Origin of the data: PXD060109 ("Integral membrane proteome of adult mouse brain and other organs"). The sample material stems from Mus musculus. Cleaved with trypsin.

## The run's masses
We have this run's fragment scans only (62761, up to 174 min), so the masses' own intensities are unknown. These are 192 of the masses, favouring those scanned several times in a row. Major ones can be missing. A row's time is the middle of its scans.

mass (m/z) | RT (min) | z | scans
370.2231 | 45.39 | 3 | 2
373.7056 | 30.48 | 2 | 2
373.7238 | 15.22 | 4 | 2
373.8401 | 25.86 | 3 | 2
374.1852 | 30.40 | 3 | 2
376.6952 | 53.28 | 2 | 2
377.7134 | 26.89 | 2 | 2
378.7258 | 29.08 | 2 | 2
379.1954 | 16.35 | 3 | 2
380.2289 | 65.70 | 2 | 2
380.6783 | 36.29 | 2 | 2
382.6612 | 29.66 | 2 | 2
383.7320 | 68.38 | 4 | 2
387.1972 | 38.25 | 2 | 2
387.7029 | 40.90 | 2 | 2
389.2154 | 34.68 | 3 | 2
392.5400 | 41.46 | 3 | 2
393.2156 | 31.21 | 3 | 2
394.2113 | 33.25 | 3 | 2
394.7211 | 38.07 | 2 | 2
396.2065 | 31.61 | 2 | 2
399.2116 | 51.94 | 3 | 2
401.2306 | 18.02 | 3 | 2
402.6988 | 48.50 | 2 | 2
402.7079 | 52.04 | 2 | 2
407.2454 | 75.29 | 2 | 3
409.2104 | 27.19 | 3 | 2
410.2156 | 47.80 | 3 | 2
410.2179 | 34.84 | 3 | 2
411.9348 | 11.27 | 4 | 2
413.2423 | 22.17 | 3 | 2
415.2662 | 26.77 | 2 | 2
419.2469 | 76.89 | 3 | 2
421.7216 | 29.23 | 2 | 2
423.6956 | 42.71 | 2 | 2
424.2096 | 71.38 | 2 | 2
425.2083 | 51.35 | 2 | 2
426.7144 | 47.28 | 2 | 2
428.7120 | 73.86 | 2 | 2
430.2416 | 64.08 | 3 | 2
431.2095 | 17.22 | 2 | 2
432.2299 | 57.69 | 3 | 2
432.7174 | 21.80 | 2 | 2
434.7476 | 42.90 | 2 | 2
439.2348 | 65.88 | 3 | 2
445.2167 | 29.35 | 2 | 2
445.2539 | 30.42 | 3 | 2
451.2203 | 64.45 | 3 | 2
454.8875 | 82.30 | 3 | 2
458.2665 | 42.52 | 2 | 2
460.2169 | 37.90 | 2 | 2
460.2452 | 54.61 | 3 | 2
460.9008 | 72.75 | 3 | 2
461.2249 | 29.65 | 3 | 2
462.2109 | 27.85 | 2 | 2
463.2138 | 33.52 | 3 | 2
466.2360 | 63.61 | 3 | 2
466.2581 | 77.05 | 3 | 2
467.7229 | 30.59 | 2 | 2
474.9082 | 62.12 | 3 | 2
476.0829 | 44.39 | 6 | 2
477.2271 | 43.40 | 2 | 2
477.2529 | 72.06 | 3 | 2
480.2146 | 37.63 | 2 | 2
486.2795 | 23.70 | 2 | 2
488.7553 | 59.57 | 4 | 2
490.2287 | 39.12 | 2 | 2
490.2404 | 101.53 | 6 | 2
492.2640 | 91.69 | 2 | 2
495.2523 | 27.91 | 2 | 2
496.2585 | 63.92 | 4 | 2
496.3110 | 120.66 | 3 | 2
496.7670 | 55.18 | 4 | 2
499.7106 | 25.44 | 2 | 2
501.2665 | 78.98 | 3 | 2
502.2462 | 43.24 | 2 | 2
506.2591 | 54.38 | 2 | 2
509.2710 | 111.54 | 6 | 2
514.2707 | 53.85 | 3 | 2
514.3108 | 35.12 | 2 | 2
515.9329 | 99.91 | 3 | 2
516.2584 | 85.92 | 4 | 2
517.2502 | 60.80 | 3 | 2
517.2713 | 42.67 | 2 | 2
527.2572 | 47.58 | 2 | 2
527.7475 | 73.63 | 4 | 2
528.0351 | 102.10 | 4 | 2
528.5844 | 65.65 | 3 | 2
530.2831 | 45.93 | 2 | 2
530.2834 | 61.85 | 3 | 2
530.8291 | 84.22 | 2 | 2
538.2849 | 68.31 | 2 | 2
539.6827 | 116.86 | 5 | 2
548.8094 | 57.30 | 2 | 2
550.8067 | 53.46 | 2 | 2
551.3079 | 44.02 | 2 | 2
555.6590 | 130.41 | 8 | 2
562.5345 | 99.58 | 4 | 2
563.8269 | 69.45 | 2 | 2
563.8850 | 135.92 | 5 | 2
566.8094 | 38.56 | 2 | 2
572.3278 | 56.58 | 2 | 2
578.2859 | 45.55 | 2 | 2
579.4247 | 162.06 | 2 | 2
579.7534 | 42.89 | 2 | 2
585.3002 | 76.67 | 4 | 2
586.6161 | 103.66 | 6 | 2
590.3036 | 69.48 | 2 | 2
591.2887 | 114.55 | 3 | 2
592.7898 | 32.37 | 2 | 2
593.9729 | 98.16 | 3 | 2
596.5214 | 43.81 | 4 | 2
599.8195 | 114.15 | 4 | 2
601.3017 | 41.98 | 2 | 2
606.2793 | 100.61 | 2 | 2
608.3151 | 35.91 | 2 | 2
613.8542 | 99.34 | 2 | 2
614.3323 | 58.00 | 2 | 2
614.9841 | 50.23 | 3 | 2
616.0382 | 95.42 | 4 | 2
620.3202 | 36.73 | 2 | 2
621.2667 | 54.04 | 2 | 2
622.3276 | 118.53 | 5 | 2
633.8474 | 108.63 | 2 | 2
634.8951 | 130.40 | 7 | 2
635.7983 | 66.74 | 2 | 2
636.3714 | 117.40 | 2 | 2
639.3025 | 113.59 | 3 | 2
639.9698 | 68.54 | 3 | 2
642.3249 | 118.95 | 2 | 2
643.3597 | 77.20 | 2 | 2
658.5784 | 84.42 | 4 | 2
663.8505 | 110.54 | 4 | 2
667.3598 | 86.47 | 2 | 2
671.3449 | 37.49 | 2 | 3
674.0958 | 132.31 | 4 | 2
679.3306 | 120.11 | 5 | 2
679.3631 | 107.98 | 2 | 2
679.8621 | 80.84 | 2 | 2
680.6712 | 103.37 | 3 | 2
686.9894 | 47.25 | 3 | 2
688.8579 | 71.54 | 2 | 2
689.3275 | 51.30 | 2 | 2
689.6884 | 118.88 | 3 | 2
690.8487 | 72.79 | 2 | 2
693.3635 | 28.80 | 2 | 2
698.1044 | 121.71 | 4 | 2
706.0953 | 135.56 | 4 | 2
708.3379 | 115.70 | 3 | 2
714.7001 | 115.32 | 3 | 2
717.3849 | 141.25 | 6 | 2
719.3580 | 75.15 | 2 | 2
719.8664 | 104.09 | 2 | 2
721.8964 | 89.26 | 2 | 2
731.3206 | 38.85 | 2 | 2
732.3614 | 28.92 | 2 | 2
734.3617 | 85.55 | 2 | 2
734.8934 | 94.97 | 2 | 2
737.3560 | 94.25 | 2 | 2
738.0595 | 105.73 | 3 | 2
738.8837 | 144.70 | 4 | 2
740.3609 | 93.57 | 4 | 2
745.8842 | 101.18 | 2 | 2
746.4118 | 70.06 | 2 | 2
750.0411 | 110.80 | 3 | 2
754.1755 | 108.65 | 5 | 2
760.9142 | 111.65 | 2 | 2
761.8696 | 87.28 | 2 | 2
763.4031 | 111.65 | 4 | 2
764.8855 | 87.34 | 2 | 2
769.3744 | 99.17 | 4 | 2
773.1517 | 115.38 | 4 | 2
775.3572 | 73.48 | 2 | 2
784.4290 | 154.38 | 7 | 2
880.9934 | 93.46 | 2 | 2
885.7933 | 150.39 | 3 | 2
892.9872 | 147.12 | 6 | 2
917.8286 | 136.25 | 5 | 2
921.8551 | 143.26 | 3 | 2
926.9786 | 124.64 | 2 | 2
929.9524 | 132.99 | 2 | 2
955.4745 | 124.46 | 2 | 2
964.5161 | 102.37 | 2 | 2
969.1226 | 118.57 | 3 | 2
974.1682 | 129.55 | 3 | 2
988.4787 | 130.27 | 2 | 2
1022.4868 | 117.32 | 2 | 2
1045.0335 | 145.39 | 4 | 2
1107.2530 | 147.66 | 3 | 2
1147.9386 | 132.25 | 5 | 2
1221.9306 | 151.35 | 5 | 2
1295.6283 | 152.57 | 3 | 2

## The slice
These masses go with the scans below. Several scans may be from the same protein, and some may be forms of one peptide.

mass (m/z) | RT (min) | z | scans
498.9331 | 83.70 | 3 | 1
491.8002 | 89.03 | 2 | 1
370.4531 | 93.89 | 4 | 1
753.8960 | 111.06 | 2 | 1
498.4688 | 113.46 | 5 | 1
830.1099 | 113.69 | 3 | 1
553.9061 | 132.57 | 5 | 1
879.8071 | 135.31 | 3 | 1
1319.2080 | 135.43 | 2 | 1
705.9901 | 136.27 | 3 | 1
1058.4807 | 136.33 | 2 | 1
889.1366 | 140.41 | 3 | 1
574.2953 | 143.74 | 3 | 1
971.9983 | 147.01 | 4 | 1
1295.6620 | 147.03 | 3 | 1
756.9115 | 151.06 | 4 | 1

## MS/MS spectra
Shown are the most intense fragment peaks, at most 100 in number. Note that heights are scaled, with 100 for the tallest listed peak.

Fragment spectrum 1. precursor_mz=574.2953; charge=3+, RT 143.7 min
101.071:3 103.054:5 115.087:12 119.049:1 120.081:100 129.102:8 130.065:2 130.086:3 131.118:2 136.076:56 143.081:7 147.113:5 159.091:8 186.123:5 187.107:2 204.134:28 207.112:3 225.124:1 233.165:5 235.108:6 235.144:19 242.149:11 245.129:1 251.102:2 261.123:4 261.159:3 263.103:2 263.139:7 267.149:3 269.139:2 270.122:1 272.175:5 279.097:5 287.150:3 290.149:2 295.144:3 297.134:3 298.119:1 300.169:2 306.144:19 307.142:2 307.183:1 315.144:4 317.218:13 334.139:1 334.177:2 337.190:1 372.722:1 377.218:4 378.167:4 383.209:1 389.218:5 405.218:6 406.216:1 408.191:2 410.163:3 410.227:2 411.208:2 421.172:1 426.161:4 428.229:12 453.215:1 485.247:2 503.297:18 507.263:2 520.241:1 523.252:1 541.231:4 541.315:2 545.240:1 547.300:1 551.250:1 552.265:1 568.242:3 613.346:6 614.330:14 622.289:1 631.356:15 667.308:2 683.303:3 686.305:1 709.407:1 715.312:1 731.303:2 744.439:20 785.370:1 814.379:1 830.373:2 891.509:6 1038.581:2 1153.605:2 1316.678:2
Peptide: AAYVYDFFLQWIGK (0.99)
Source protein: Cytochrome P450 4B1 (Cyp4b1, Q64462)
Annotated peaks:
m/z 147.11: y1
m/z 204.13: y2
m/z 317.22: y3
m/z 503.30: y4
m/z 631.36: y5
m/z 744.44: y6
m/z 372.72: y6++
m/z 891.51: y7
m/z 1038.58: y8
m/z 1153.61: y9
m/z 143.08: b2
m/z 306.14: b3
m/z 683.30: b6
m/z 830.37: b7
m/z 129.10: y1-H2O
m/z 130.09: y1-NH3
m/z 186.12: y2-H2O
m/z 187.11: y2-NH3
m/z 614.33: y5-NH3
m/z 115.09: a2
m/z 207.11: internal AY-CO
m/z 233.17: internal FL-CO
m/z 235.11: internal AY
m/z 235.14: internal YV-CO
m/z 242.15: internal LQ
m/z 251.10: internal YD-CO
m/z 261.16: internal FL
m/z 263.10: internal DF
m/z 263.14: internal YV
m/z 267.15: internal FF-CO
m/z 272.18: internal WI-CO
m/z 279.10: internal YD
m/z 287.15: internal QW-CO
m/z 295.14: internal FF
m/z 300.17: internal WI
m/z 315.14: internal QW
m/z 334.18: internal AYV
m/z 378.17: internal VYD
m/z 389.22: internal FLQ
m/z 428.23: internal LQW
m/z 485.25: internal QWIG
m/z 523.25: internal DFFL
m/z 541.23: internal YVYD
m/z 541.32: internal LQWI
m/z 101.07: imm Q
m/z 120.08: imm F
m/z 136.08: imm Y
m/z 159.09: imm W

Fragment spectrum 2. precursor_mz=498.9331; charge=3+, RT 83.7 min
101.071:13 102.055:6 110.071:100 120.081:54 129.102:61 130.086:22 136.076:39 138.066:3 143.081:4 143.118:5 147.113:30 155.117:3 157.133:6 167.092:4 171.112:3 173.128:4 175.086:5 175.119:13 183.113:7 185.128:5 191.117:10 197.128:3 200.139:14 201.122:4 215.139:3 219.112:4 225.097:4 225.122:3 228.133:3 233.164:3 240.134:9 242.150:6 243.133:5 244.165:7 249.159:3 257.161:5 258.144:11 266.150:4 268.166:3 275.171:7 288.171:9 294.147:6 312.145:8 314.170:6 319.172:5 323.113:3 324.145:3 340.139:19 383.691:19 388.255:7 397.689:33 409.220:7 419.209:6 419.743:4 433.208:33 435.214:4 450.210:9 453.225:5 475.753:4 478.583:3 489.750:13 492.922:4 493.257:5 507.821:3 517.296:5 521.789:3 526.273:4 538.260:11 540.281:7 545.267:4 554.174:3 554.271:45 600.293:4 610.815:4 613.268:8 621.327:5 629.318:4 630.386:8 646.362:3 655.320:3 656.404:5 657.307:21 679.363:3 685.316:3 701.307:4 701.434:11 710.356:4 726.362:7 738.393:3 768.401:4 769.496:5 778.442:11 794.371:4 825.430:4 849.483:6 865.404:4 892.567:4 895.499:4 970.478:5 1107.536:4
Peptide: HW[Oxidation]LFGHALEIQK (0.75)
Source protein: Cytochrome P450 4B1 (Cyp4b1, Q64462), if the peptide is right
Annotated peaks:
m/z 147.11: y1
m/z 275.17: y2
m/z 388.26: y3
m/z 517.30: y4
m/z 630.39: y5
m/z 419.74: y7++
m/z 895.50: y8
m/z 521.79: y9++
m/z 679.36: y11++
m/z 340.14: b2
m/z 453.23: b3
m/z 600.29: b4
m/z 657.31: b5
m/z 794.37: b6
m/z 397.69: b6++
m/z 865.40: b7
m/z 433.21: b7++
m/z 489.75: b8++
m/z 1107.54: b9
m/z 554.27: b9++
m/z 610.82: b10++
m/z 129.10: y1-H2O
m/z 130.09: y1-NH3
m/z 257.16: y2-H2O
m/z 258.14: y2-NH3
m/z 435.21: b3-H2O
m/z 545.27: b9-H2O++
m/z 312.15: a2
m/z 629.32: a5
m/z 493.26: p-NH3+++
m/z 157.13: internal AL-CO
m/z 185.13: internal AL
m/z 215.14: internal LE-CO
m/z 225.12: internal LE-H2O
m/z 242.15: internal IQ
m/z 243.13: internal LE
m/z 314.17: internal ALE
m/z 101.07: imm Q
m/z 102.06: imm E
m/z 110.07: imm H
m/z 120.08: imm F

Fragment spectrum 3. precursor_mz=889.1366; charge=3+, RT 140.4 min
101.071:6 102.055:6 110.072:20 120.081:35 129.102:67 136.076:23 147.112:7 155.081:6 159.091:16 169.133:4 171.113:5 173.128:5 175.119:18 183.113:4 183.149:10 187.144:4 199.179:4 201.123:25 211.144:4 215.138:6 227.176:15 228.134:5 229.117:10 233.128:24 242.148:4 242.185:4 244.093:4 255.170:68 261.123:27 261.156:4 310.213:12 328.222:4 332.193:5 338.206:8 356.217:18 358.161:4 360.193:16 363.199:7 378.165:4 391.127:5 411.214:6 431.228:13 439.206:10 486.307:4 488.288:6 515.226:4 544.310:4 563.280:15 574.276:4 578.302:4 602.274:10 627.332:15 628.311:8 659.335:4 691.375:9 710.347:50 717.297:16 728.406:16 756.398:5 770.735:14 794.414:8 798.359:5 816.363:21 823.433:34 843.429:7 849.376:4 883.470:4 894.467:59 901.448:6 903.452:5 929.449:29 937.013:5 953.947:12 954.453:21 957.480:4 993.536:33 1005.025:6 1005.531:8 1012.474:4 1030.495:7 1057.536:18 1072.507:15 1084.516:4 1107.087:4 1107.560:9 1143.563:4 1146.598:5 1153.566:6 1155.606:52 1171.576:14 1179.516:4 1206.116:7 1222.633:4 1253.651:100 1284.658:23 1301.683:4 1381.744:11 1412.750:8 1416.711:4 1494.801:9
Peptide: [Formyl]-LLTPGFHYDVLKPYVAIFAESTR (0.70)
Source protein: Cytochrome P450 4B1 (Cyp4b1, Q64462), if the peptide is right
Annotated peaks:
m/z 175.12: y1
m/z 363.20: y3
m/z 563.28: y5
m/z 710.35: y6
m/z 823.43: y7
m/z 894.47: y8
m/z 993.54: y9
m/z 1253.65: y11
m/z 627.33: y11++
m/z 1381.74: y12
m/z 691.38: y12++
m/z 1005.03: y17++
m/z 1107.09: y19++
m/z 1155.61: y20++
m/z 770.74: y20+++
m/z 1206.12: y21++
m/z 255.17: b2
m/z 356.22: b3
m/z 794.41: b7
m/z 957.48: b8
m/z 1072.51: b9
m/z 1171.58: b10
m/z 1284.66: b11
m/z 1412.75: b12
m/z 1146.60: y20-H2O++
m/z 338.21: b3-H2O
m/z 1153.57: b10-H2O
m/z 227.18: a2
m/z 328.22: a3
m/z 883.47: p-NH3+++
m/z 155.08: internal PG
m/z 171.11: internal VA
m/z 187.14: internal LT-CO
m/z 215.14: internal LT
m/z 233.13: internal PY-CO
m/z 242.19: internal LK
m/z 261.12: internal PY
m/z 360.19: internal PYV
m/z 378.17: internal YDV
m/z 431.23: internal PYVA
m/z 439.21: internal PGFH
m/z 488.29: internal KPYV
m/z 515.23: internal HYDV
m/z 544.31: internal PYVAI
m/z 602.27: internal PGFHY
m/z 717.30: internal PGFHYD
m/z 102.06: imm E
m/z 110.07: imm H
m/z 120.08: imm F
m/z 136.08: imm Y
m/z 1005.53: y17++ isotope

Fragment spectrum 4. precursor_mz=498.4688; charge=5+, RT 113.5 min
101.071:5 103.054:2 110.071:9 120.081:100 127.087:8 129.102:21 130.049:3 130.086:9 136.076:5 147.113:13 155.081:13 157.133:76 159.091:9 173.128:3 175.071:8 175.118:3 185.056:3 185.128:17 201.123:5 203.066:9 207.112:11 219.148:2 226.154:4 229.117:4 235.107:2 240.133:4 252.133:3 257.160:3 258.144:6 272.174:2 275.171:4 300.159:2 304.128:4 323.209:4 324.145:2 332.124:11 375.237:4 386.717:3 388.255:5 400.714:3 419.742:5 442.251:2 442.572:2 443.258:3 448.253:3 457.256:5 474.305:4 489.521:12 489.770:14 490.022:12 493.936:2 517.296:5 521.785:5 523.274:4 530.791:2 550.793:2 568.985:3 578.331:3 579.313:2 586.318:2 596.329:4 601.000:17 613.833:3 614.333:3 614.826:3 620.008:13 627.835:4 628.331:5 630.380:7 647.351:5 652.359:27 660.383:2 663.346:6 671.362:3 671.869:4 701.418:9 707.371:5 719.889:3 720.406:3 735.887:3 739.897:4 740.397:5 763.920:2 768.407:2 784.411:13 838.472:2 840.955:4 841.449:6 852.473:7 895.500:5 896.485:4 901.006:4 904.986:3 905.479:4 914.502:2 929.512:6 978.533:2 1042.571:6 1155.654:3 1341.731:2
Peptide: ALDSFPGPPKHWLFGHALEIQK (0.99)
Source protein: Cytochrome P450 4B1 (Cyp4b1, Q64462)
Annotated peaks:
m/z 147.11: y1
m/z 275.17: y2
m/z 388.26: y3
m/z 517.30: y4
m/z 630.38: y5
m/z 701.42: y6
m/z 838.47: y7
m/z 419.74: y7++
m/z 895.50: y8
m/z 448.25: y8++
m/z 1042.57: y9
m/z 521.79: y9++
m/z 1155.65: y10
m/z 578.33: y10++
m/z 1341.73: y11
m/z 671.36: y11++
m/z 739.90: y12++
m/z 852.47: y14++
m/z 901.01: y15++
m/z 601.00: y15+++
m/z 929.51: y16++
m/z 620.01: y16+++
m/z 652.36: y17+++
m/z 185.13: b2
m/z 300.16: b3
m/z 129.10: y1-H2O
m/z 130.09: y1-NH3
m/z 257.16: y2-H2O
m/z 258.14: y2-NH3
m/z 157.13: a2
m/z 127.09: internal PG-CO
m/z 155.08: internal PG
m/z 175.07: internal DS-CO
m/z 185.06: internal DS-H2O
m/z 201.12: internal LD-CO
m/z 203.07: internal DS
m/z 207.11: internal SF-CO
m/z 226.15: internal PK
m/z 229.12: internal LD
m/z 235.11: internal SF
m/z 252.13: internal PGP
m/z 323.21: internal PPK
m/z 324.15: internal HW
m/z 101.07: imm Q
m/z 110.07: imm H
m/z 120.08: imm F
m/z 159.09: imm W
m/z 671.87: y11++ isotope
m/z 740.40: y12++ isotope

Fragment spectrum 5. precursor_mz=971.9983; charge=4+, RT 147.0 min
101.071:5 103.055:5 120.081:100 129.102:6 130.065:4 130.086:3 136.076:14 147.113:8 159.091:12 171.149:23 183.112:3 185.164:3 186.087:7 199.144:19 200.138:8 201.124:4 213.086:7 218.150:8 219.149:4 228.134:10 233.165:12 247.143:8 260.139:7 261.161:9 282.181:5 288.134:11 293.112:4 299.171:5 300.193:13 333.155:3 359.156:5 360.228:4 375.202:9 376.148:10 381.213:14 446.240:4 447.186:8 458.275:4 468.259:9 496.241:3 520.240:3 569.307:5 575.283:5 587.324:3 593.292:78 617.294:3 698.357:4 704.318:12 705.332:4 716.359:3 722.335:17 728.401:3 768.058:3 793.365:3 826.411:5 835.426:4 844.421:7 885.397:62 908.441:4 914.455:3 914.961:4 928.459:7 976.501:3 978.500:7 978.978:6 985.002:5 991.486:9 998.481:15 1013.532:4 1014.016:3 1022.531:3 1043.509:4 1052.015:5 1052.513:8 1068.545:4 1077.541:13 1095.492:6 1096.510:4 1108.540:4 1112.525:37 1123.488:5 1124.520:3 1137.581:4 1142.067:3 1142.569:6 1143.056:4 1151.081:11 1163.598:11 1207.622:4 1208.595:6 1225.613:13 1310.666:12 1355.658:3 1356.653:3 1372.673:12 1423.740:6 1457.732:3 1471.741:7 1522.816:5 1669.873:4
Peptide: VVTWTEQFPYAHPLWLGQFIVFLNIYEPDYAK (0.99)
Source protein: Cytochrome P450 4B1 (Cyp4b1, Q64462)
Annotated peaks:
m/z 147.11: y1
m/z 218.15: y2
m/z 381.21: y3
m/z 496.24: y4
m/z 593.29: y5
m/z 722.34: y6
m/z 885.40: y7
m/z 998.48: y8
m/z 1112.53: y9
m/z 1225.61: y10
m/z 1372.67: y11
m/z 1471.74: y12
m/z 199.14: b2
m/z 300.19: b3
m/z 587.32: b5
m/z 716.36: b6
m/z 844.42: b7
m/z 991.49: b8
m/z 835.43: b14++
m/z 928.46: b15++
m/z 985.00: b16++
m/z 1077.54: b18++
m/z 1151.08: b19++
m/z 1207.62: b20++
m/z 129.10: y1-H2O
m/z 130.09: y1-NH3
m/z 200.14: y2-H2O
m/z 201.12: y2-NH3
m/z 575.28: y5-H2O
m/z 704.32: y6-H2O
m/z 1095.49: y9-NH3
m/z 1208.60: y10-NH3
m/z 1355.66: y11-NH3
m/z 282.18: b3-H2O
m/z 468.26: b4-H2O
m/z 569.31: b5-H2O
m/z 698.36: b6-H2O
m/z 826.41: b7-H2O
m/z 976.50: b16-NH3++
m/z 1068.55: b18-H2O++
m/z 1142.07: b19-H2O++
m/z 1142.57: b19-NH3++
m/z 171.15: a2
m/z 186.09: internal GQ
m/z 213.09: internal PD
m/z 219.15: internal VF-CO
m/z 228.13: internal LN
m/z 233.17: internal FI-CO
m/z 247.14: internal VF
m/z 260.14: internal TW-CO
m/z 261.16: internal FI
m/z 288.13: internal TW
m/z 293.11: internal YE
m/z 299.17: internal LGQ
m/z 333.16: internal GQF
m/z 359.16: internal TEQ
m/z 360.23: internal FIV
m/z 375.20: internal FLN
m/z 376.15: internal PDY
m/z 446.24: internal LGQF
m/z 447.19: internal PDYA
m/z 520.24: internal NIYE
m/z 101.07: imm Q
m/z 120.08: imm F
m/z 136.08: imm Y
m/z 159.09: imm W
m/z 1356.65: y11-NH3 isotope

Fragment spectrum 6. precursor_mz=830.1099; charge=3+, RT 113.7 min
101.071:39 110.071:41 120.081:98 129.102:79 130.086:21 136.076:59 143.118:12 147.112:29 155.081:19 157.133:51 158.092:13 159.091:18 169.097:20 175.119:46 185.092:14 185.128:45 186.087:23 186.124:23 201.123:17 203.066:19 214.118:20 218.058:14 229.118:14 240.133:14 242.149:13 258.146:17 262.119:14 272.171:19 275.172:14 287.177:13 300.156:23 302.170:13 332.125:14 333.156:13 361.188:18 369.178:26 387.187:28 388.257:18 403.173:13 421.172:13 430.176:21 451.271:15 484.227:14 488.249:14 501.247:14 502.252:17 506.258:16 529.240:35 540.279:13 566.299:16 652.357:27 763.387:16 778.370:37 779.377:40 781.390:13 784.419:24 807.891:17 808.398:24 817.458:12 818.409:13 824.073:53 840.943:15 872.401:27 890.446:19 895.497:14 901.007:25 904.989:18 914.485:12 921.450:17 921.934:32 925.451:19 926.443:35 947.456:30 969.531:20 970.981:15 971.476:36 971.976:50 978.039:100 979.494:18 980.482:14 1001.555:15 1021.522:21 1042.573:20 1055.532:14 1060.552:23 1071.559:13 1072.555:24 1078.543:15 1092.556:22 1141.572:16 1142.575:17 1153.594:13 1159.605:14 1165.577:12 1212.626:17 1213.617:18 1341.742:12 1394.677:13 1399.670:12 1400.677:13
Same neutral mass as scan 4, in a different charge state and at about the same time. Recurring here: that scan's b3, y1, y2, y3, y8, y9, y11 and y15++.
Peptide: ALDSFPGPPKHWLFGHALEIQK (0.99)
Source protein: Cytochrome P450 4B1 (Cyp4b1, Q64462)
Annotated peaks:
m/z 147.11: y1
m/z 275.17: y2
m/z 388.26: y3
m/z 895.50: y8
m/z 1042.57: y9
m/z 1341.74: y11
m/z 901.01: y15++
m/z 978.04: y17++
m/z 185.13: b2
m/z 300.16: b3
m/z 387.19: b4
m/z 129.10: y1-H2O
m/z 130.09: y1-NH3
m/z 258.15: y2-NH3
m/z 969.53: y17-NH3++
m/z 369.18: b4-H2O
m/z 921.45: b17-NH3++
m/z 157.13: a2
m/z 101.07: imm Q
m/z 110.07: imm H
m/z 120.08: imm F
m/z 159.09: imm W

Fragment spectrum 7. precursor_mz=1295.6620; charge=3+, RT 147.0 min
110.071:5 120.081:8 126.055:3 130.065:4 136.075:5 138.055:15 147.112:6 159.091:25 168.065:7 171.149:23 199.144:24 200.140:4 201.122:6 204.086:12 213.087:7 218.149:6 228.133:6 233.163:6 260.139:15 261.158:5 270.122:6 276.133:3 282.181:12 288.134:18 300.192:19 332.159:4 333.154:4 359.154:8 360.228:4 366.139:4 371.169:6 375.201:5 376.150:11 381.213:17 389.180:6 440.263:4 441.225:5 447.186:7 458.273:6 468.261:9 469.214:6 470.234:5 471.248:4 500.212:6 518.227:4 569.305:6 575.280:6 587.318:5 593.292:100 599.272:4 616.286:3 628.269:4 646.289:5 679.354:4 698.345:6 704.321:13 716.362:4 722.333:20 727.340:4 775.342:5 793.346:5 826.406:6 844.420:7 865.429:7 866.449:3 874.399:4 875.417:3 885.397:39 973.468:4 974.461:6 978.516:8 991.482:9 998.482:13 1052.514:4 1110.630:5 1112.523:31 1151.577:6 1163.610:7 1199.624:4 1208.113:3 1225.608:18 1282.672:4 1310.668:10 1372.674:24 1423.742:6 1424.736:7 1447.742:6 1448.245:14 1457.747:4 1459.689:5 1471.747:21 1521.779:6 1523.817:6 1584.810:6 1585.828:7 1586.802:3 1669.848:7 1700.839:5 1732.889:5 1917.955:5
Same neutral mass as scan 5, at another charge and at about the same time. Shared peaks include that scan's y5, y6, y7, y8, y9, y10, y11 and y12.
Peptide: VVTWTEQFPYAHPLWLGQFIVFLNIYEPDYAK (0.99)
Source protein: Cytochrome P450 4B1 (Cyp4b1, Q64462)
Annotated peaks:
m/z 147.11: y1
m/z 218.15: y2
m/z 381.21: y3
m/z 593.29: y5
m/z 722.33: y6
m/z 885.40: y7
m/z 998.48: y8
m/z 1112.52: y9
m/z 1225.61: y10
m/z 1372.67: y11
m/z 1471.75: y12
m/z 1584.81: y13
m/z 866.45: y14++
m/z 1447.74: y24++
m/z 199.14: b2
m/z 300.19: b3
m/z 587.32: b5
m/z 716.36: b6
m/z 844.42: b7
m/z 991.48: b8
m/z 1459.69: b12
m/z 1669.85: b14
m/z 200.14: y2-H2O
m/z 201.12: y2-NH3
m/z 575.28: y5-H2O
m/z 704.32: y6-H2O
m/z 282.18: b3-H2O
m/z 468.26: b4-H2O
m/z 569.31: b5-H2O
m/z 698.35: b6-H2O
m/z 826.41: b7-H2O
m/z 973.47: b8-H2O
m/z 974.46: b8-NH3
m/z 171.15: a2
m/z 213.09: internal PD
m/z 228.13: internal LN
m/z 233.16: internal FI-CO
m/z 260.14: internal TW-CO
m/z 261.16: internal FI
m/z 270.12: internal TW-H2O
m/z 276.13: internal QF
m/z 288.13: internal TW
m/z 332.16: internal PYA
m/z 333.15: internal GQF
m/z 359.15: internal TEQ
m/z 360.23: internal FIV
m/z 371.17: internal TWT-H2O
m/z 375.20: internal FLN
m/z 376.15: internal PDY
m/z 389.18: internal TWT
m/z 447.19: internal PDYA
m/z 518.23: internal TWTE
m/z 679.35: internal PYAHPL
m/z 110.07: imm H
m/z 120.08: imm F
m/z 136.08: imm Y
m/z 159.09: imm W
m/z 1448.25: y24++ isotope

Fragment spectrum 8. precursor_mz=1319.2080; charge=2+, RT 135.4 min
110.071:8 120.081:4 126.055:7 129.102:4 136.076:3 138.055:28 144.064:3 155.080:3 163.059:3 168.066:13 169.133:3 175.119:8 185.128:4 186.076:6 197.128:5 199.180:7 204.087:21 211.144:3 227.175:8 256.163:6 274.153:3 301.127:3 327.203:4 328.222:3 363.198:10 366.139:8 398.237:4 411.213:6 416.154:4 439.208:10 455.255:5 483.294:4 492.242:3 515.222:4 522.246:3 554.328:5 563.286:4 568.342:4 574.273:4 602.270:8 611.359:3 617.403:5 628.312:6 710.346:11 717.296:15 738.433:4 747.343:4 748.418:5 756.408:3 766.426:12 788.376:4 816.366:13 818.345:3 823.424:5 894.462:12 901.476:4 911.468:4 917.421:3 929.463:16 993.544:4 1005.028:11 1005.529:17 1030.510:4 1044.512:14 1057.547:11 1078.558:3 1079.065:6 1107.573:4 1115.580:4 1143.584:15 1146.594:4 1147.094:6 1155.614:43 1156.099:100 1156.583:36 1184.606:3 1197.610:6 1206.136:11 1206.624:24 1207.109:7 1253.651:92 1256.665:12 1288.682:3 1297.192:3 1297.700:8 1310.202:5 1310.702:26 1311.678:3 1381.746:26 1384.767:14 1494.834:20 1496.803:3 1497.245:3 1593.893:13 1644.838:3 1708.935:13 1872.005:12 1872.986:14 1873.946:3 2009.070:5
Peptide: LLTPGFHYDVLKPYVAIFAESTR (0.99)
Source protein: Cytochrome P450 4B1 (Cyp4b1, Q64462)
Annotated peaks:
m/z 175.12: y1
m/z 363.20: y3
m/z 492.24: y4
m/z 563.29: y5
m/z 710.35: y6
m/z 823.42: y7
m/z 894.46: y8
m/z 993.54: y9
m/z 1156.58: y10
m/z 1253.65: y11
m/z 1381.75: y12
m/z 1494.83: y13
m/z 1593.89: y14
m/z 1708.94: y15
m/z 1872.01: y16
m/z 2009.07: y17
m/z 1005.03: y17++
m/z 1078.56: y18++
m/z 1155.61: y20++
m/z 1206.14: y21++
m/z 227.18: b2
m/z 328.22: b3
m/z 766.43: b7
m/z 1044.51: b9
m/z 1143.58: b10
m/z 1256.67: b11
m/z 1384.77: b12
m/z 1146.59: y20-H2O++
m/z 1147.09: y20-NH3++
m/z 1197.61: y21-NH3++
m/z 611.36: b6-H2O
m/z 748.42: b7-H2O
m/z 911.47: b8-H2O
m/z 199.18: a2
m/z 738.43: a7
m/z 1115.58: a10
m/z 1310.20: p-H2O++
m/z 1310.70: p-NH3++
m/z 155.08: internal PG
m/z 185.13: internal AI
m/z 301.13: internal HY
m/z 416.15: internal HYD
m/z 439.21: internal PGFH
m/z 515.22: internal HYDV
m/z 602.27: internal PGFHY
m/z 717.30: internal PGFHYD
m/z 110.07: imm H
m/z 120.08: imm F
m/z 136.08: imm Y
m/z 1005.53: y17++ isotope
m/z 1079.07: y18++ isotope

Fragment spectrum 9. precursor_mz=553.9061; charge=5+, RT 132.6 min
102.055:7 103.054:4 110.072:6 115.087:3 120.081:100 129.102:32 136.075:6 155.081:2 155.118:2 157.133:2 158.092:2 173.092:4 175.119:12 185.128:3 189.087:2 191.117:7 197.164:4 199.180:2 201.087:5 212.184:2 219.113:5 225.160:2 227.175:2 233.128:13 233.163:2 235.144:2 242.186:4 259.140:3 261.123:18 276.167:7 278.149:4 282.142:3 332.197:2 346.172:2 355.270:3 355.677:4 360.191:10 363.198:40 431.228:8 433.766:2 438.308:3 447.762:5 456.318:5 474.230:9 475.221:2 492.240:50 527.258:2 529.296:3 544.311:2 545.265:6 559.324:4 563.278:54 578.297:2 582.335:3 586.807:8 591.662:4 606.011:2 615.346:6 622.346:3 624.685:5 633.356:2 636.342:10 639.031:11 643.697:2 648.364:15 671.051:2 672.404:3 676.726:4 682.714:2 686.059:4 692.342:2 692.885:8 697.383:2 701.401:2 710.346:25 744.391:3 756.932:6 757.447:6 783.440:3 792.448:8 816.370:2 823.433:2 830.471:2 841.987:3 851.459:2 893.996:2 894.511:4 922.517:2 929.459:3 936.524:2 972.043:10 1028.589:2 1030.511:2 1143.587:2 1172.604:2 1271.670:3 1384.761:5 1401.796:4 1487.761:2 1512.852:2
Against scan 8, this peptide measures about 128.09 Da heavier. Recurring here: scan 8's y1, y3, y4, y5, y6 and y7. Shifted by that mass: that scan's b2 to 355.27 (b3 here), b3 to 456.32 (b4 here), b7 to 894.51 (b8 here), b9 to 1172.60 (b10 here), b10 to 1271.67 (b11 here).
Peptide: KLLTPGFHYDVLKPYVAIFAESTR (0.99)
Source protein: Cytochrome P450 4B1 (Cyp4b1, Q64462)
Annotated peaks:
m/z 175.12: y1
m/z 276.17: y2
m/z 363.20: y3
m/z 492.24: y4
m/z 563.28: y5
m/z 282.14: y5++
m/z 710.35: y6
m/z 355.68: y6++
m/z 823.43: y7
m/z 242.19: b2
m/z 355.27: b3
m/z 456.32: b4
m/z 894.51: b8
m/z 447.76: b8++
m/z 529.30: b9++
m/z 1172.60: b10
m/z 586.81: b10++
m/z 1271.67: b11
m/z 636.34: b11++
m/z 1384.76: b12
m/z 692.89: b12++
m/z 1512.85: b13
m/z 756.93: b13++
m/z 591.66: b15+++
m/z 936.52: b16++
m/z 624.69: b16+++
m/z 972.04: b17++
m/z 648.36: b17+++
m/z 1028.59: b18++
m/z 686.06: b18+++
m/z 158.09: y1-NH3
m/z 259.14: y2-NH3
m/z 346.17: y3-NH3
m/z 474.23: y4-H2O
m/z 545.27: y5-H2O
m/z 225.16: b2-NH3
m/z 438.31: b4-H2O
m/z 578.30: b10-NH3++
m/z 155.08: internal PG
m/z 157.13: internal AI-CO
m/z 173.09: internal AE-CO
m/z 185.13: internal AI
m/z 189.09: internal ST
m/z 191.12: internal FA-CO
m/z 199.18: internal LL-CO
m/z 201.09: internal AE
m/z 219.11: internal FA
m/z 227.18: internal LL
m/z 233.13: internal PY-CO
m/z 261.12: internal PY
m/z 332.20: internal AIF
m/z 360.19: internal PYV
m/z 431.23: internal PYVA
m/z 544.31: internal PYVAI
m/z 102.06: imm E
m/z 110.07: imm H
m/z 120.08: imm F
m/z 136.08: imm Y

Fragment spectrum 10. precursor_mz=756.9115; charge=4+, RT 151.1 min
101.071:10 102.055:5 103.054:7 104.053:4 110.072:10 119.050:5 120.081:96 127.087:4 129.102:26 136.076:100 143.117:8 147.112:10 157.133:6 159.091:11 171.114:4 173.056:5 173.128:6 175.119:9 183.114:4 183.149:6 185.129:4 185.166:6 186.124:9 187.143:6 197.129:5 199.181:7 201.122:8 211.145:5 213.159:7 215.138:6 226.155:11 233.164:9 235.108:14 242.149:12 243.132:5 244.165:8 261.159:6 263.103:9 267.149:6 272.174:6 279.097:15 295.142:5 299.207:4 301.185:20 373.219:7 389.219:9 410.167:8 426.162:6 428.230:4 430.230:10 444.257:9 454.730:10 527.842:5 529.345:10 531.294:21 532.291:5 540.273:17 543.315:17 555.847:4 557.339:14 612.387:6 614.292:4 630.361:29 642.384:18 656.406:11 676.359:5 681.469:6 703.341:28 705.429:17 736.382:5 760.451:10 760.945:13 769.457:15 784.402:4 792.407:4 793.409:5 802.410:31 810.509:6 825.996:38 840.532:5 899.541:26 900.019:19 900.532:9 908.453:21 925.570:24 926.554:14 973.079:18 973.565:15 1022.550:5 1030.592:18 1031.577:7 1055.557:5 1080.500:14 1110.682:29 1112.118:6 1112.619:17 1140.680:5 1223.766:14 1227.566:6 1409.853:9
Peptide: GDPKAAYVYDFFLQWIGKGLLVLEGPK (0.99)
Source protein: Cytochrome P450 4B1 (Cyp4b1, Q64462)
Annotated peaks:
m/z 147.11: y1
m/z 244.17: y2
m/z 301.19: y3
m/z 430.23: y4
m/z 543.32: y5
m/z 642.38: y6
m/z 925.57: y9
m/z 1110.68: y11
m/z 555.85: y11++
m/z 1223.77: y12
m/z 612.39: y12++
m/z 1409.85: y13
m/z 705.43: y13++
m/z 769.46: y14++
m/z 826.00: y15++
m/z 899.54: y16++
m/z 973.08: y17++
m/z 1030.59: y18++
m/z 1112.12: y19++
m/z 173.06: b2
m/z 540.27: b6
m/z 703.34: b7
m/z 802.41: b8
m/z 1080.50: b10
m/z 1227.57: b11
m/z 614.29: b11++
m/z 129.10: y1-H2O
m/z 226.16: y2-H2O
m/z 760.45: y14-H2O++
m/z 760.95: y14-NH3++
m/z 784.40: b8-H2O
m/z 143.12: internal IG-CO
m/z 171.11: internal IG
m/z 185.17: internal LV-CO
m/z 186.12: internal GK
m/z 213.16: internal LV
m/z 215.14: internal LE-CO
m/z 233.16: internal FL-CO
m/z 235.11: internal AY
m/z 242.15: internal LQ
m/z 243.13: internal LE
m/z 261.16: internal FL
m/z 263.10: internal DF
m/z 267.15: internal FF-CO
m/z 279.10: internal YD
m/z 295.14: internal FF
m/z 299.21: internal IGK
m/z 389.22: internal FLQ
m/z 428.23: internal LQW
m/z 531.29: internal PKAAY
m/z 630.36: internal PKAAYV
m/z 101.07: imm Q
m/z 102.06: imm E
m/z 120.08: imm F
m/z 136.08: imm Y
m/z 159.09: imm W

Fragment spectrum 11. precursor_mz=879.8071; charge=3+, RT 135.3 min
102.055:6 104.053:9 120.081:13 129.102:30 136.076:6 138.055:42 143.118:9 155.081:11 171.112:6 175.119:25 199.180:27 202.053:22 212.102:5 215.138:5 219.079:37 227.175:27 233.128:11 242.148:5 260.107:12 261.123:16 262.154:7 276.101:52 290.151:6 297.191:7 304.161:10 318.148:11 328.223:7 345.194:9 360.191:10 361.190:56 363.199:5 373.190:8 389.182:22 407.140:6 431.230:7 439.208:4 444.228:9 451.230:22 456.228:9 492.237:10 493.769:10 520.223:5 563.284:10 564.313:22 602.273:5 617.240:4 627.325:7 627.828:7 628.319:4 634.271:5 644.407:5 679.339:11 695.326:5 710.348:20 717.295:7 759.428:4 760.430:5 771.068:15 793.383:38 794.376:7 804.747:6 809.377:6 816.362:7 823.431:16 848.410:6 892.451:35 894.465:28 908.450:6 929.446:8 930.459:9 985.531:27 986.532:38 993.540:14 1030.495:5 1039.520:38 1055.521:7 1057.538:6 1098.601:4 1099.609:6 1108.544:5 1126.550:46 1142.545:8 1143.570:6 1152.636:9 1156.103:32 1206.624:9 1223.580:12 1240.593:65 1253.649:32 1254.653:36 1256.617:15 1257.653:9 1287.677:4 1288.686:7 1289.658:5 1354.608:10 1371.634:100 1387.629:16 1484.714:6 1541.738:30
The same neutral mass as scan 8, in a different charge state and at about the same time. Shared peaks include scan 8's y3, y4, y5, y6, y7, y8, y9 and y11.
Peptide: LLTPGFHYDVLKPYVAIFAESTR (0.99)
Source protein: Cytochrome P450 4B1 (Cyp4b1, Q64462)
Annotated peaks:
m/z 175.12: y1
m/z 363.20: y3
m/z 492.24: y4
m/z 563.28: y5
m/z 710.35: y6
m/z 823.43: y7
m/z 894.47: y8
m/z 993.54: y9
m/z 1253.65: y11
m/z 627.33: y11++
m/z 227.18: b2
m/z 328.22: b3
m/z 1143.57: b10
m/z 345.19: y3-H2O
m/z 199.18: a2
m/z 102.06: imm E
m/z 120.08: imm F
m/z 136.08: imm Y
m/z 627.83: y11++ isotope
m/z 1254.65: y11 isotope

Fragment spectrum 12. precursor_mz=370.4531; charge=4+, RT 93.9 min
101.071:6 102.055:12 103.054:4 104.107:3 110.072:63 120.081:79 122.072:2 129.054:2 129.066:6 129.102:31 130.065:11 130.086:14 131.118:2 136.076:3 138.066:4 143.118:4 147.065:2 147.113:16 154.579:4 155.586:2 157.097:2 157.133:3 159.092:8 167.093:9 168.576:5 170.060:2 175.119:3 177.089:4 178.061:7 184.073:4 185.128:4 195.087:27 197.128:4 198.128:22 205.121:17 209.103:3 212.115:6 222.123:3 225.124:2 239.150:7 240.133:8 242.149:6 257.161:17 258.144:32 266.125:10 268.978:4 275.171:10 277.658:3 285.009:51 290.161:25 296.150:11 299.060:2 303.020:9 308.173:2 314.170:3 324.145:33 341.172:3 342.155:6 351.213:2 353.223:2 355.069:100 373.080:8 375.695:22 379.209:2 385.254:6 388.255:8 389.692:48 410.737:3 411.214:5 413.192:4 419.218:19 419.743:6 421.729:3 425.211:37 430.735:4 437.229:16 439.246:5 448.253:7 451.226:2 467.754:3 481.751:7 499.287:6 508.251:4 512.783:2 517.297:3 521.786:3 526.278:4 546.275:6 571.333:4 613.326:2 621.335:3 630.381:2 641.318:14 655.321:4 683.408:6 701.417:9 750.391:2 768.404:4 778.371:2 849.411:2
Compared with scan 4, this peptide measures about 1009.52 Da lighter. Recurring here: scan 4's y2, y3, y4, y5, y6, y7++, y8++ and y9++.
Peptide: HWLFGHALEIQK (0.99)
Source protein: Cytochrome P450 4B1 (Cyp4b1, Q64462)
Annotated peaks:
m/z 147.11: y1
m/z 275.17: y2
m/z 388.26: y3
m/z 517.30: y4
m/z 630.38: y5
m/z 701.42: y6
m/z 351.21: y6++
m/z 419.74: y7++
m/z 448.25: y8++
m/z 521.79: y9++
m/z 324.15: b2
m/z 437.23: b3
m/z 641.32: b5
m/z 778.37: b6
m/z 389.69: b6++
m/z 849.41: b7
m/z 425.21: b7++
m/z 481.75: b8++
m/z 546.28: b9++
m/z 129.10: y1-H2O
m/z 130.09: y1-NH3
m/z 257.16: y2-H2O
m/z 258.14: y2-NH3
m/z 499.29: y4-H2O
m/z 683.41: y6-H2O
m/z 410.74: y7-H2O++
m/z 439.25: y8-H2O++
m/z 512.78: y9-H2O++
m/z 419.22: b3-H2O
m/z 296.15: a2
m/z 613.33: a5
m/z 157.13: internal AL-CO
m/z 167.09: internal GH-CO
m/z 185.13: internal AL
m/z 195.09: internal GH
m/z 209.10: internal HA
m/z 242.15: internal IQ
m/z 266.13: internal GHA
m/z 314.17: internal ALE
m/z 342.16: internal FGH
m/z 379.21: internal GHAL
m/z 413.19: internal FGHA
m/z 451.23: internal HALE
m/z 101.07: imm Q
m/z 102.06: imm E
m/z 110.07: imm H
m/z 120.08: imm F
m/z 159.09: imm W

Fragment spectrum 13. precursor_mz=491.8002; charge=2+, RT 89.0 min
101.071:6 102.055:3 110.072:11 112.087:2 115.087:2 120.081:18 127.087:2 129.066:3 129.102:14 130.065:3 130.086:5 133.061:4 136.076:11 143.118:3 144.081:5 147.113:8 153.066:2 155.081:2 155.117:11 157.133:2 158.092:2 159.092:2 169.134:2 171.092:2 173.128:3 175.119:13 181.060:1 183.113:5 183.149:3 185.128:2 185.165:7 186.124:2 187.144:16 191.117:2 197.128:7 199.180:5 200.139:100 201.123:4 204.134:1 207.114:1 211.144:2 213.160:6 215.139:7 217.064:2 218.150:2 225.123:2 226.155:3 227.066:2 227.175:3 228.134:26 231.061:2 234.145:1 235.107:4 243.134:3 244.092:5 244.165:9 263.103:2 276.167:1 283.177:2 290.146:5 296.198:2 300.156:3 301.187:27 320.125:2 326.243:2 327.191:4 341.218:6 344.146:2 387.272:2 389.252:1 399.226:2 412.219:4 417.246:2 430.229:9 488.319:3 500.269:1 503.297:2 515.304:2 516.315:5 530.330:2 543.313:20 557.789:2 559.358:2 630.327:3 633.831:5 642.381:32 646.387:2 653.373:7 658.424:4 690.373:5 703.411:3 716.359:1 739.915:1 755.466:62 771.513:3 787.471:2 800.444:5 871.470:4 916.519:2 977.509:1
Compared with scan 10, this peptide measures about 2042.03 Da lighter. Recurring here: scan 10's y1, y2, y3, y4, y5 and y6.
Peptide: [Carbamidomethyl]-GLLVLEGPK (0.70)
Source protein: Cytochrome P450 4B1 (Cyp4b1, Q64462), if the peptide is right
Annotated peaks:
m/z 147.11: y1
m/z 244.17: y2
m/z 301.19: y3
m/z 430.23: y4
m/z 543.31: y5
m/z 642.38: y6
m/z 755.47: y7
m/z 228.13: b2
m/z 341.22: b3
m/z 129.10: y1-H2O
m/z 130.09: y1-NH3
m/z 226.16: y2-H2O
m/z 283.18: y3-H2O
m/z 412.22: y4-H2O
m/z 200.14: a2
m/z 127.09: internal GP-CO
m/z 155.08: internal GP
m/z 185.17: internal LV-CO
m/z 199.18: internal LL-CO
m/z 213.16: internal LV
m/z 215.14: internal LE-CO
m/z 225.12: internal LE-H2O
m/z 227.18: internal LL
m/z 243.13: internal LE
m/z 300.16: internal LEG
m/z 326.24: internal LLV
m/z 399.23: internal VLEG
m/z 102.06: imm E

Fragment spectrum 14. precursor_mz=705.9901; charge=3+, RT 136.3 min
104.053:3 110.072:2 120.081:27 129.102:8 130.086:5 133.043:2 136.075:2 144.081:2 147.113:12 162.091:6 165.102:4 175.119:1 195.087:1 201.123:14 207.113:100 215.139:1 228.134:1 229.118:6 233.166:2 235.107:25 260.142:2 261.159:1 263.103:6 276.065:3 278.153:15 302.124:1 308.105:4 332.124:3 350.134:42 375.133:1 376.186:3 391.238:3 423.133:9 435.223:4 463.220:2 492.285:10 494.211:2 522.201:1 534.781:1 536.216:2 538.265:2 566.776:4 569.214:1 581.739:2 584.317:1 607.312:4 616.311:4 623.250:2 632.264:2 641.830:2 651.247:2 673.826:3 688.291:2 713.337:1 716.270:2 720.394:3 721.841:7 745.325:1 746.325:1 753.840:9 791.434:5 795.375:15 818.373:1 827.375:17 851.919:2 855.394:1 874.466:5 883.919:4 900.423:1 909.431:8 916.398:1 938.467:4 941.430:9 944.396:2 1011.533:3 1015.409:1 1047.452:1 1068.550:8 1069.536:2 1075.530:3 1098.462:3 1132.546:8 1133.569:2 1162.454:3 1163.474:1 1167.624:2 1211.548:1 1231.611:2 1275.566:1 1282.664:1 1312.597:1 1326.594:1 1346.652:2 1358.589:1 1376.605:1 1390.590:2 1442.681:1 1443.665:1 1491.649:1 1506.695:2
Peptide: SFDIFC[Carbamidomethyl]DVGHM[Oxidation]ALDTLMK (0.99)
Source protein: Cytochrome P450 4B1 (Cyp4b1, Q64462)
Annotated peaks:
m/z 147.11: y1
m/z 278.15: y2
m/z 391.24: y3
m/z 492.29: y4
m/z 607.31: y5
m/z 720.39: y6
m/z 791.43: y7
m/z 938.47: y8
m/z 1075.53: y9
m/z 538.27: y9++
m/z 1132.55: y10
m/z 566.78: y10++
m/z 1231.61: y11
m/z 616.31: y11++
m/z 1346.65: y12
m/z 673.83: y12++
m/z 753.84: y13++
m/z 827.38: y14++
m/z 883.92: y15++
m/z 941.43: y16++
m/z 235.11: b2
m/z 350.13: b3
m/z 463.22: b4
m/z 129.10: y1-H2O
m/z 130.09: y1-NH3
m/z 260.14: y2-H2O
m/z 874.47: y8-CH4SO
m/z 1011.53: y9-CH4SO
m/z 1068.55: y10-CH4SO
m/z 534.78: y10-CH4SO++
m/z 1167.62: y11-CH4SO
m/z 584.32: y11-CH4SO++
m/z 641.83: y12-CH4SO++
m/z 1442.68: y13-CH4SO
m/z 721.84: y13-CH4SO++
m/z 745.33: y13-NH3++
m/z 795.38: y14-CH4SO++
m/z 818.37: y14-H2O++
m/z 851.92: y15-CH4SO++
m/z 909.43: y16-CH4SO++
m/z 332.12: b3-H2O
m/z 1491.65: b13-H2O
m/z 746.33: b13-H2O++
m/z 207.11: a2
m/z 435.22: a4
m/z 195.09: internal GH
m/z 201.12: internal DI-CO
m/z 215.14: internal TL
m/z 229.12: internal DI
m/z 233.17: internal IF-CO
m/z 261.16: internal IF
m/z 263.10: internal FD
m/z 276.07: internal C[Carbamidomethyl]D
m/z 308.11: internal FC[Carbamidomethyl]
m/z 375.13: internal C[Carbamidomethyl]DV
m/z 376.19: internal FDI
m/z 423.13: internal FC[Carbamidomethyl]D
m/z 522.20: internal FC[Carbamidomethyl]DV
m/z 536.22: internal DIFC[Carbamidomethyl]
m/z 104.05: imm M
m/z 110.07: imm H
m/z 120.08: imm F
m/z 133.04: imm C(cam)

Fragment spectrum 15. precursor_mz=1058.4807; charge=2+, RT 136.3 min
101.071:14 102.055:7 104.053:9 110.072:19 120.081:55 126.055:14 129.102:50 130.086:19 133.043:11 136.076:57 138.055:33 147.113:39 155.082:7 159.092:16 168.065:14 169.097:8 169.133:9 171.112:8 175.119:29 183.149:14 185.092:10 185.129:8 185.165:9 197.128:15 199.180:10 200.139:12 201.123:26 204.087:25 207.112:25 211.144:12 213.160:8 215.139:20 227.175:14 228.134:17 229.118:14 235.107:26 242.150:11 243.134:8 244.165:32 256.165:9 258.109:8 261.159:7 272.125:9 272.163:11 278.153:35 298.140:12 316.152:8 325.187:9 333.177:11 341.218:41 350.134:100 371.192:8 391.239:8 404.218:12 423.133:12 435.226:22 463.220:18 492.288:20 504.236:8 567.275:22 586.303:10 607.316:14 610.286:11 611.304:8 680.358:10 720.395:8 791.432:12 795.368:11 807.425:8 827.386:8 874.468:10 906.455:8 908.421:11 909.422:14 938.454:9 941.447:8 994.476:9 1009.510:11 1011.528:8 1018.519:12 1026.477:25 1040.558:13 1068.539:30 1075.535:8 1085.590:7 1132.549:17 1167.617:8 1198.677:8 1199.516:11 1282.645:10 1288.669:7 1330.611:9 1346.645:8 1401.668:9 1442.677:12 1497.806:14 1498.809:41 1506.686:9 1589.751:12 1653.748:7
Same neutral mass as scan 14, in a different charge state and at about the same time. Recurring here: that scan's y6, y7, y8, y9, y10, y12, y14++ and y16++.
Peptide: SFDIFC[Carbamidomethyl]DVGHM[Oxidation]ALDTLMK (0.99)
Source protein: Cytochrome P450 4B1 (Cyp4b1, Q64462)
Annotated peaks:
m/z 147.11: y1
m/z 278.15: y2
m/z 391.24: y3
m/z 492.29: y4
m/z 607.32: y5
m/z 720.40: y6
m/z 791.43: y7
m/z 938.45: y8
m/z 1075.54: y9
m/z 1132.55: y10
m/z 1346.65: y12
m/z 1506.69: y13
m/z 1653.75: y14
m/z 827.39: y14++
m/z 941.45: y16++
m/z 235.11: b2
m/z 350.13: b3
m/z 463.22: b4
m/z 610.29: b5
m/z 129.10: y1-H2O
m/z 130.09: y1-NH3
m/z 874.47: y8-CH4SO
m/z 1011.53: y9-CH4SO
m/z 1167.62: y11-CH4SO
m/z 1282.65: y12-CH4SO
m/z 1442.68: y13-CH4SO
m/z 1589.75: y14-CH4SO
m/z 207.11: a2
m/z 435.23: a4
m/z 1026.48: p-CH4SO++
m/z 272.13: internal DVG
m/z 423.13: internal FC[Carbamidomethyl]D
m/z 104.05: imm M
m/z 110.07: imm H
m/z 120.08: imm F
m/z 133.04: imm C(cam)

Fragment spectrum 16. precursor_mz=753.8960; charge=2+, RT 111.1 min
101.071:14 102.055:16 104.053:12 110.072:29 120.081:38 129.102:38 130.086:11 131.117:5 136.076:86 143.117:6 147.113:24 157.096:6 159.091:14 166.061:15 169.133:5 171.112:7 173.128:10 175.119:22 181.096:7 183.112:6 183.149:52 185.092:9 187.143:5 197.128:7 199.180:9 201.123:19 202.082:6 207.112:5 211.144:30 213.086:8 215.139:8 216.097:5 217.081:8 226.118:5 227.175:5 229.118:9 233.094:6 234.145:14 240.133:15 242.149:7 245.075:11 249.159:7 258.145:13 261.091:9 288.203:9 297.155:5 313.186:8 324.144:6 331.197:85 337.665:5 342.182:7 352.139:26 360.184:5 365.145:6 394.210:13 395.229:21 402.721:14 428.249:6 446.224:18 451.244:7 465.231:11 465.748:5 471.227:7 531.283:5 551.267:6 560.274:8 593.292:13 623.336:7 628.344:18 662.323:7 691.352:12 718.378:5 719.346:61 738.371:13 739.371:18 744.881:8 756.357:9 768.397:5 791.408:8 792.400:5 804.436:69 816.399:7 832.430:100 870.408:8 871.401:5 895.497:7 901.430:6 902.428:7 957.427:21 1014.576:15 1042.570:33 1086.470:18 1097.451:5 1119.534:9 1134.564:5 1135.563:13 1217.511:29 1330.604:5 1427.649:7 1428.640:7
Compared with scan 12, this peptide measures about 27.99 Da heavier. The peaks in common include that scan's y1. Shifted by that mass, divided by the ion's charge: that scan's b2 to 352.14, b3 to 465.23, b9++ to 560.27.
Peptide: [Formyl]-HWLFGHALEIQK (0.50)
Source protein: Cytochrome P450 4B1 (Cyp4b1, Q64462), if the peptide is right
Annotated peaks:
m/z 147.11: y1
m/z 895.50: y8
m/z 1042.57: y9
m/z 166.06: b1
m/z 352.14: b2
m/z 465.23: b3
m/z 1119.53: b9
m/z 560.27: b9++
m/z 129.10: y1-H2O
m/z 130.09: y1-NH3
m/z 258.15: y2-NH3
m/z 551.27: b9-H2O++
m/z 324.14: a2
m/z 744.88: p-H2O++
m/z 101.07: imm Q
m/z 102.06: imm E
m/z 110.07: imm H
m/z 120.08: imm F
m/z 159.09: imm W

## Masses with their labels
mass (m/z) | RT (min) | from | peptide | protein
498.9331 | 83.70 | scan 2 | HW[Oxidation]LFGHALEIQK (uncertain) | Cyp4b1, if the peptide is right
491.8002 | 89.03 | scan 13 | [Carbamidomethyl]-GLLVLEGPK (uncertain) | Cyp4b1, if the peptide is right
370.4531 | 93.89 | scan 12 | HWLFGHALEIQK | Cyp4b1
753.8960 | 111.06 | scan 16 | [Formyl]-HWLFGHALEIQK (uncertain) | Cyp4b1, if the peptide is right
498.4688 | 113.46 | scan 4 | ALDSFPGPPKHWLFGHALEIQK | Cyp4b1
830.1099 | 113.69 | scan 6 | ALDSFPGPPKHWLFGHALEIQK | Cyp4b1
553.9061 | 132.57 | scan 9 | KLLTPGFHYDVLKPYVAIFAESTR | Cyp4b1
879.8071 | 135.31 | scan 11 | LLTPGFHYDVLKPYVAIFAESTR | Cyp4b1
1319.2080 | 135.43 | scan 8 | LLTPGFHYDVLKPYVAIFAESTR | Cyp4b1
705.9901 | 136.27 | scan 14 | SFDIFC[Carbamidomethyl]DVGHM[Oxidation]ALDTLMK | Cyp4b1
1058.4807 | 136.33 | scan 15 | SFDIFC[Carbamidomethyl]DVGHM[Oxidation]ALDTLMK | Cyp4b1
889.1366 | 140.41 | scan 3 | [Formyl]-LLTPGFHYDVLKPYVAIFAESTR (uncertain) | Cyp4b1, if the peptide is right
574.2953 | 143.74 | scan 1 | AAYVYDFFLQWIGK | Cyp4b1
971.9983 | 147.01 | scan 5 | VVTWTEQFPYAHPLWLGQFIVFLNIYEPDYAK | Cyp4b1
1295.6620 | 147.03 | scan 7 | VVTWTEQFPYAHPLWLGQFIVFLNIYEPDYAK | Cyp4b1
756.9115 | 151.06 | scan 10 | GDPKAAYVYDFFLQWIGKGLLVLEGPK | Cyp4b1

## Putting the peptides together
- Scans 1, 4, 5, 6, 7, 8, 9, 10, 11, 12, 14 and 15: 8 peptides of Cytochrome P450 4B1 (Cyp4b1, Q64462). These scans cover residues 42-63, 70-101, 107-133, 139-162 and 177-194 of its 511 residues. Scans 2, 3, 13 and 16 may belong here too.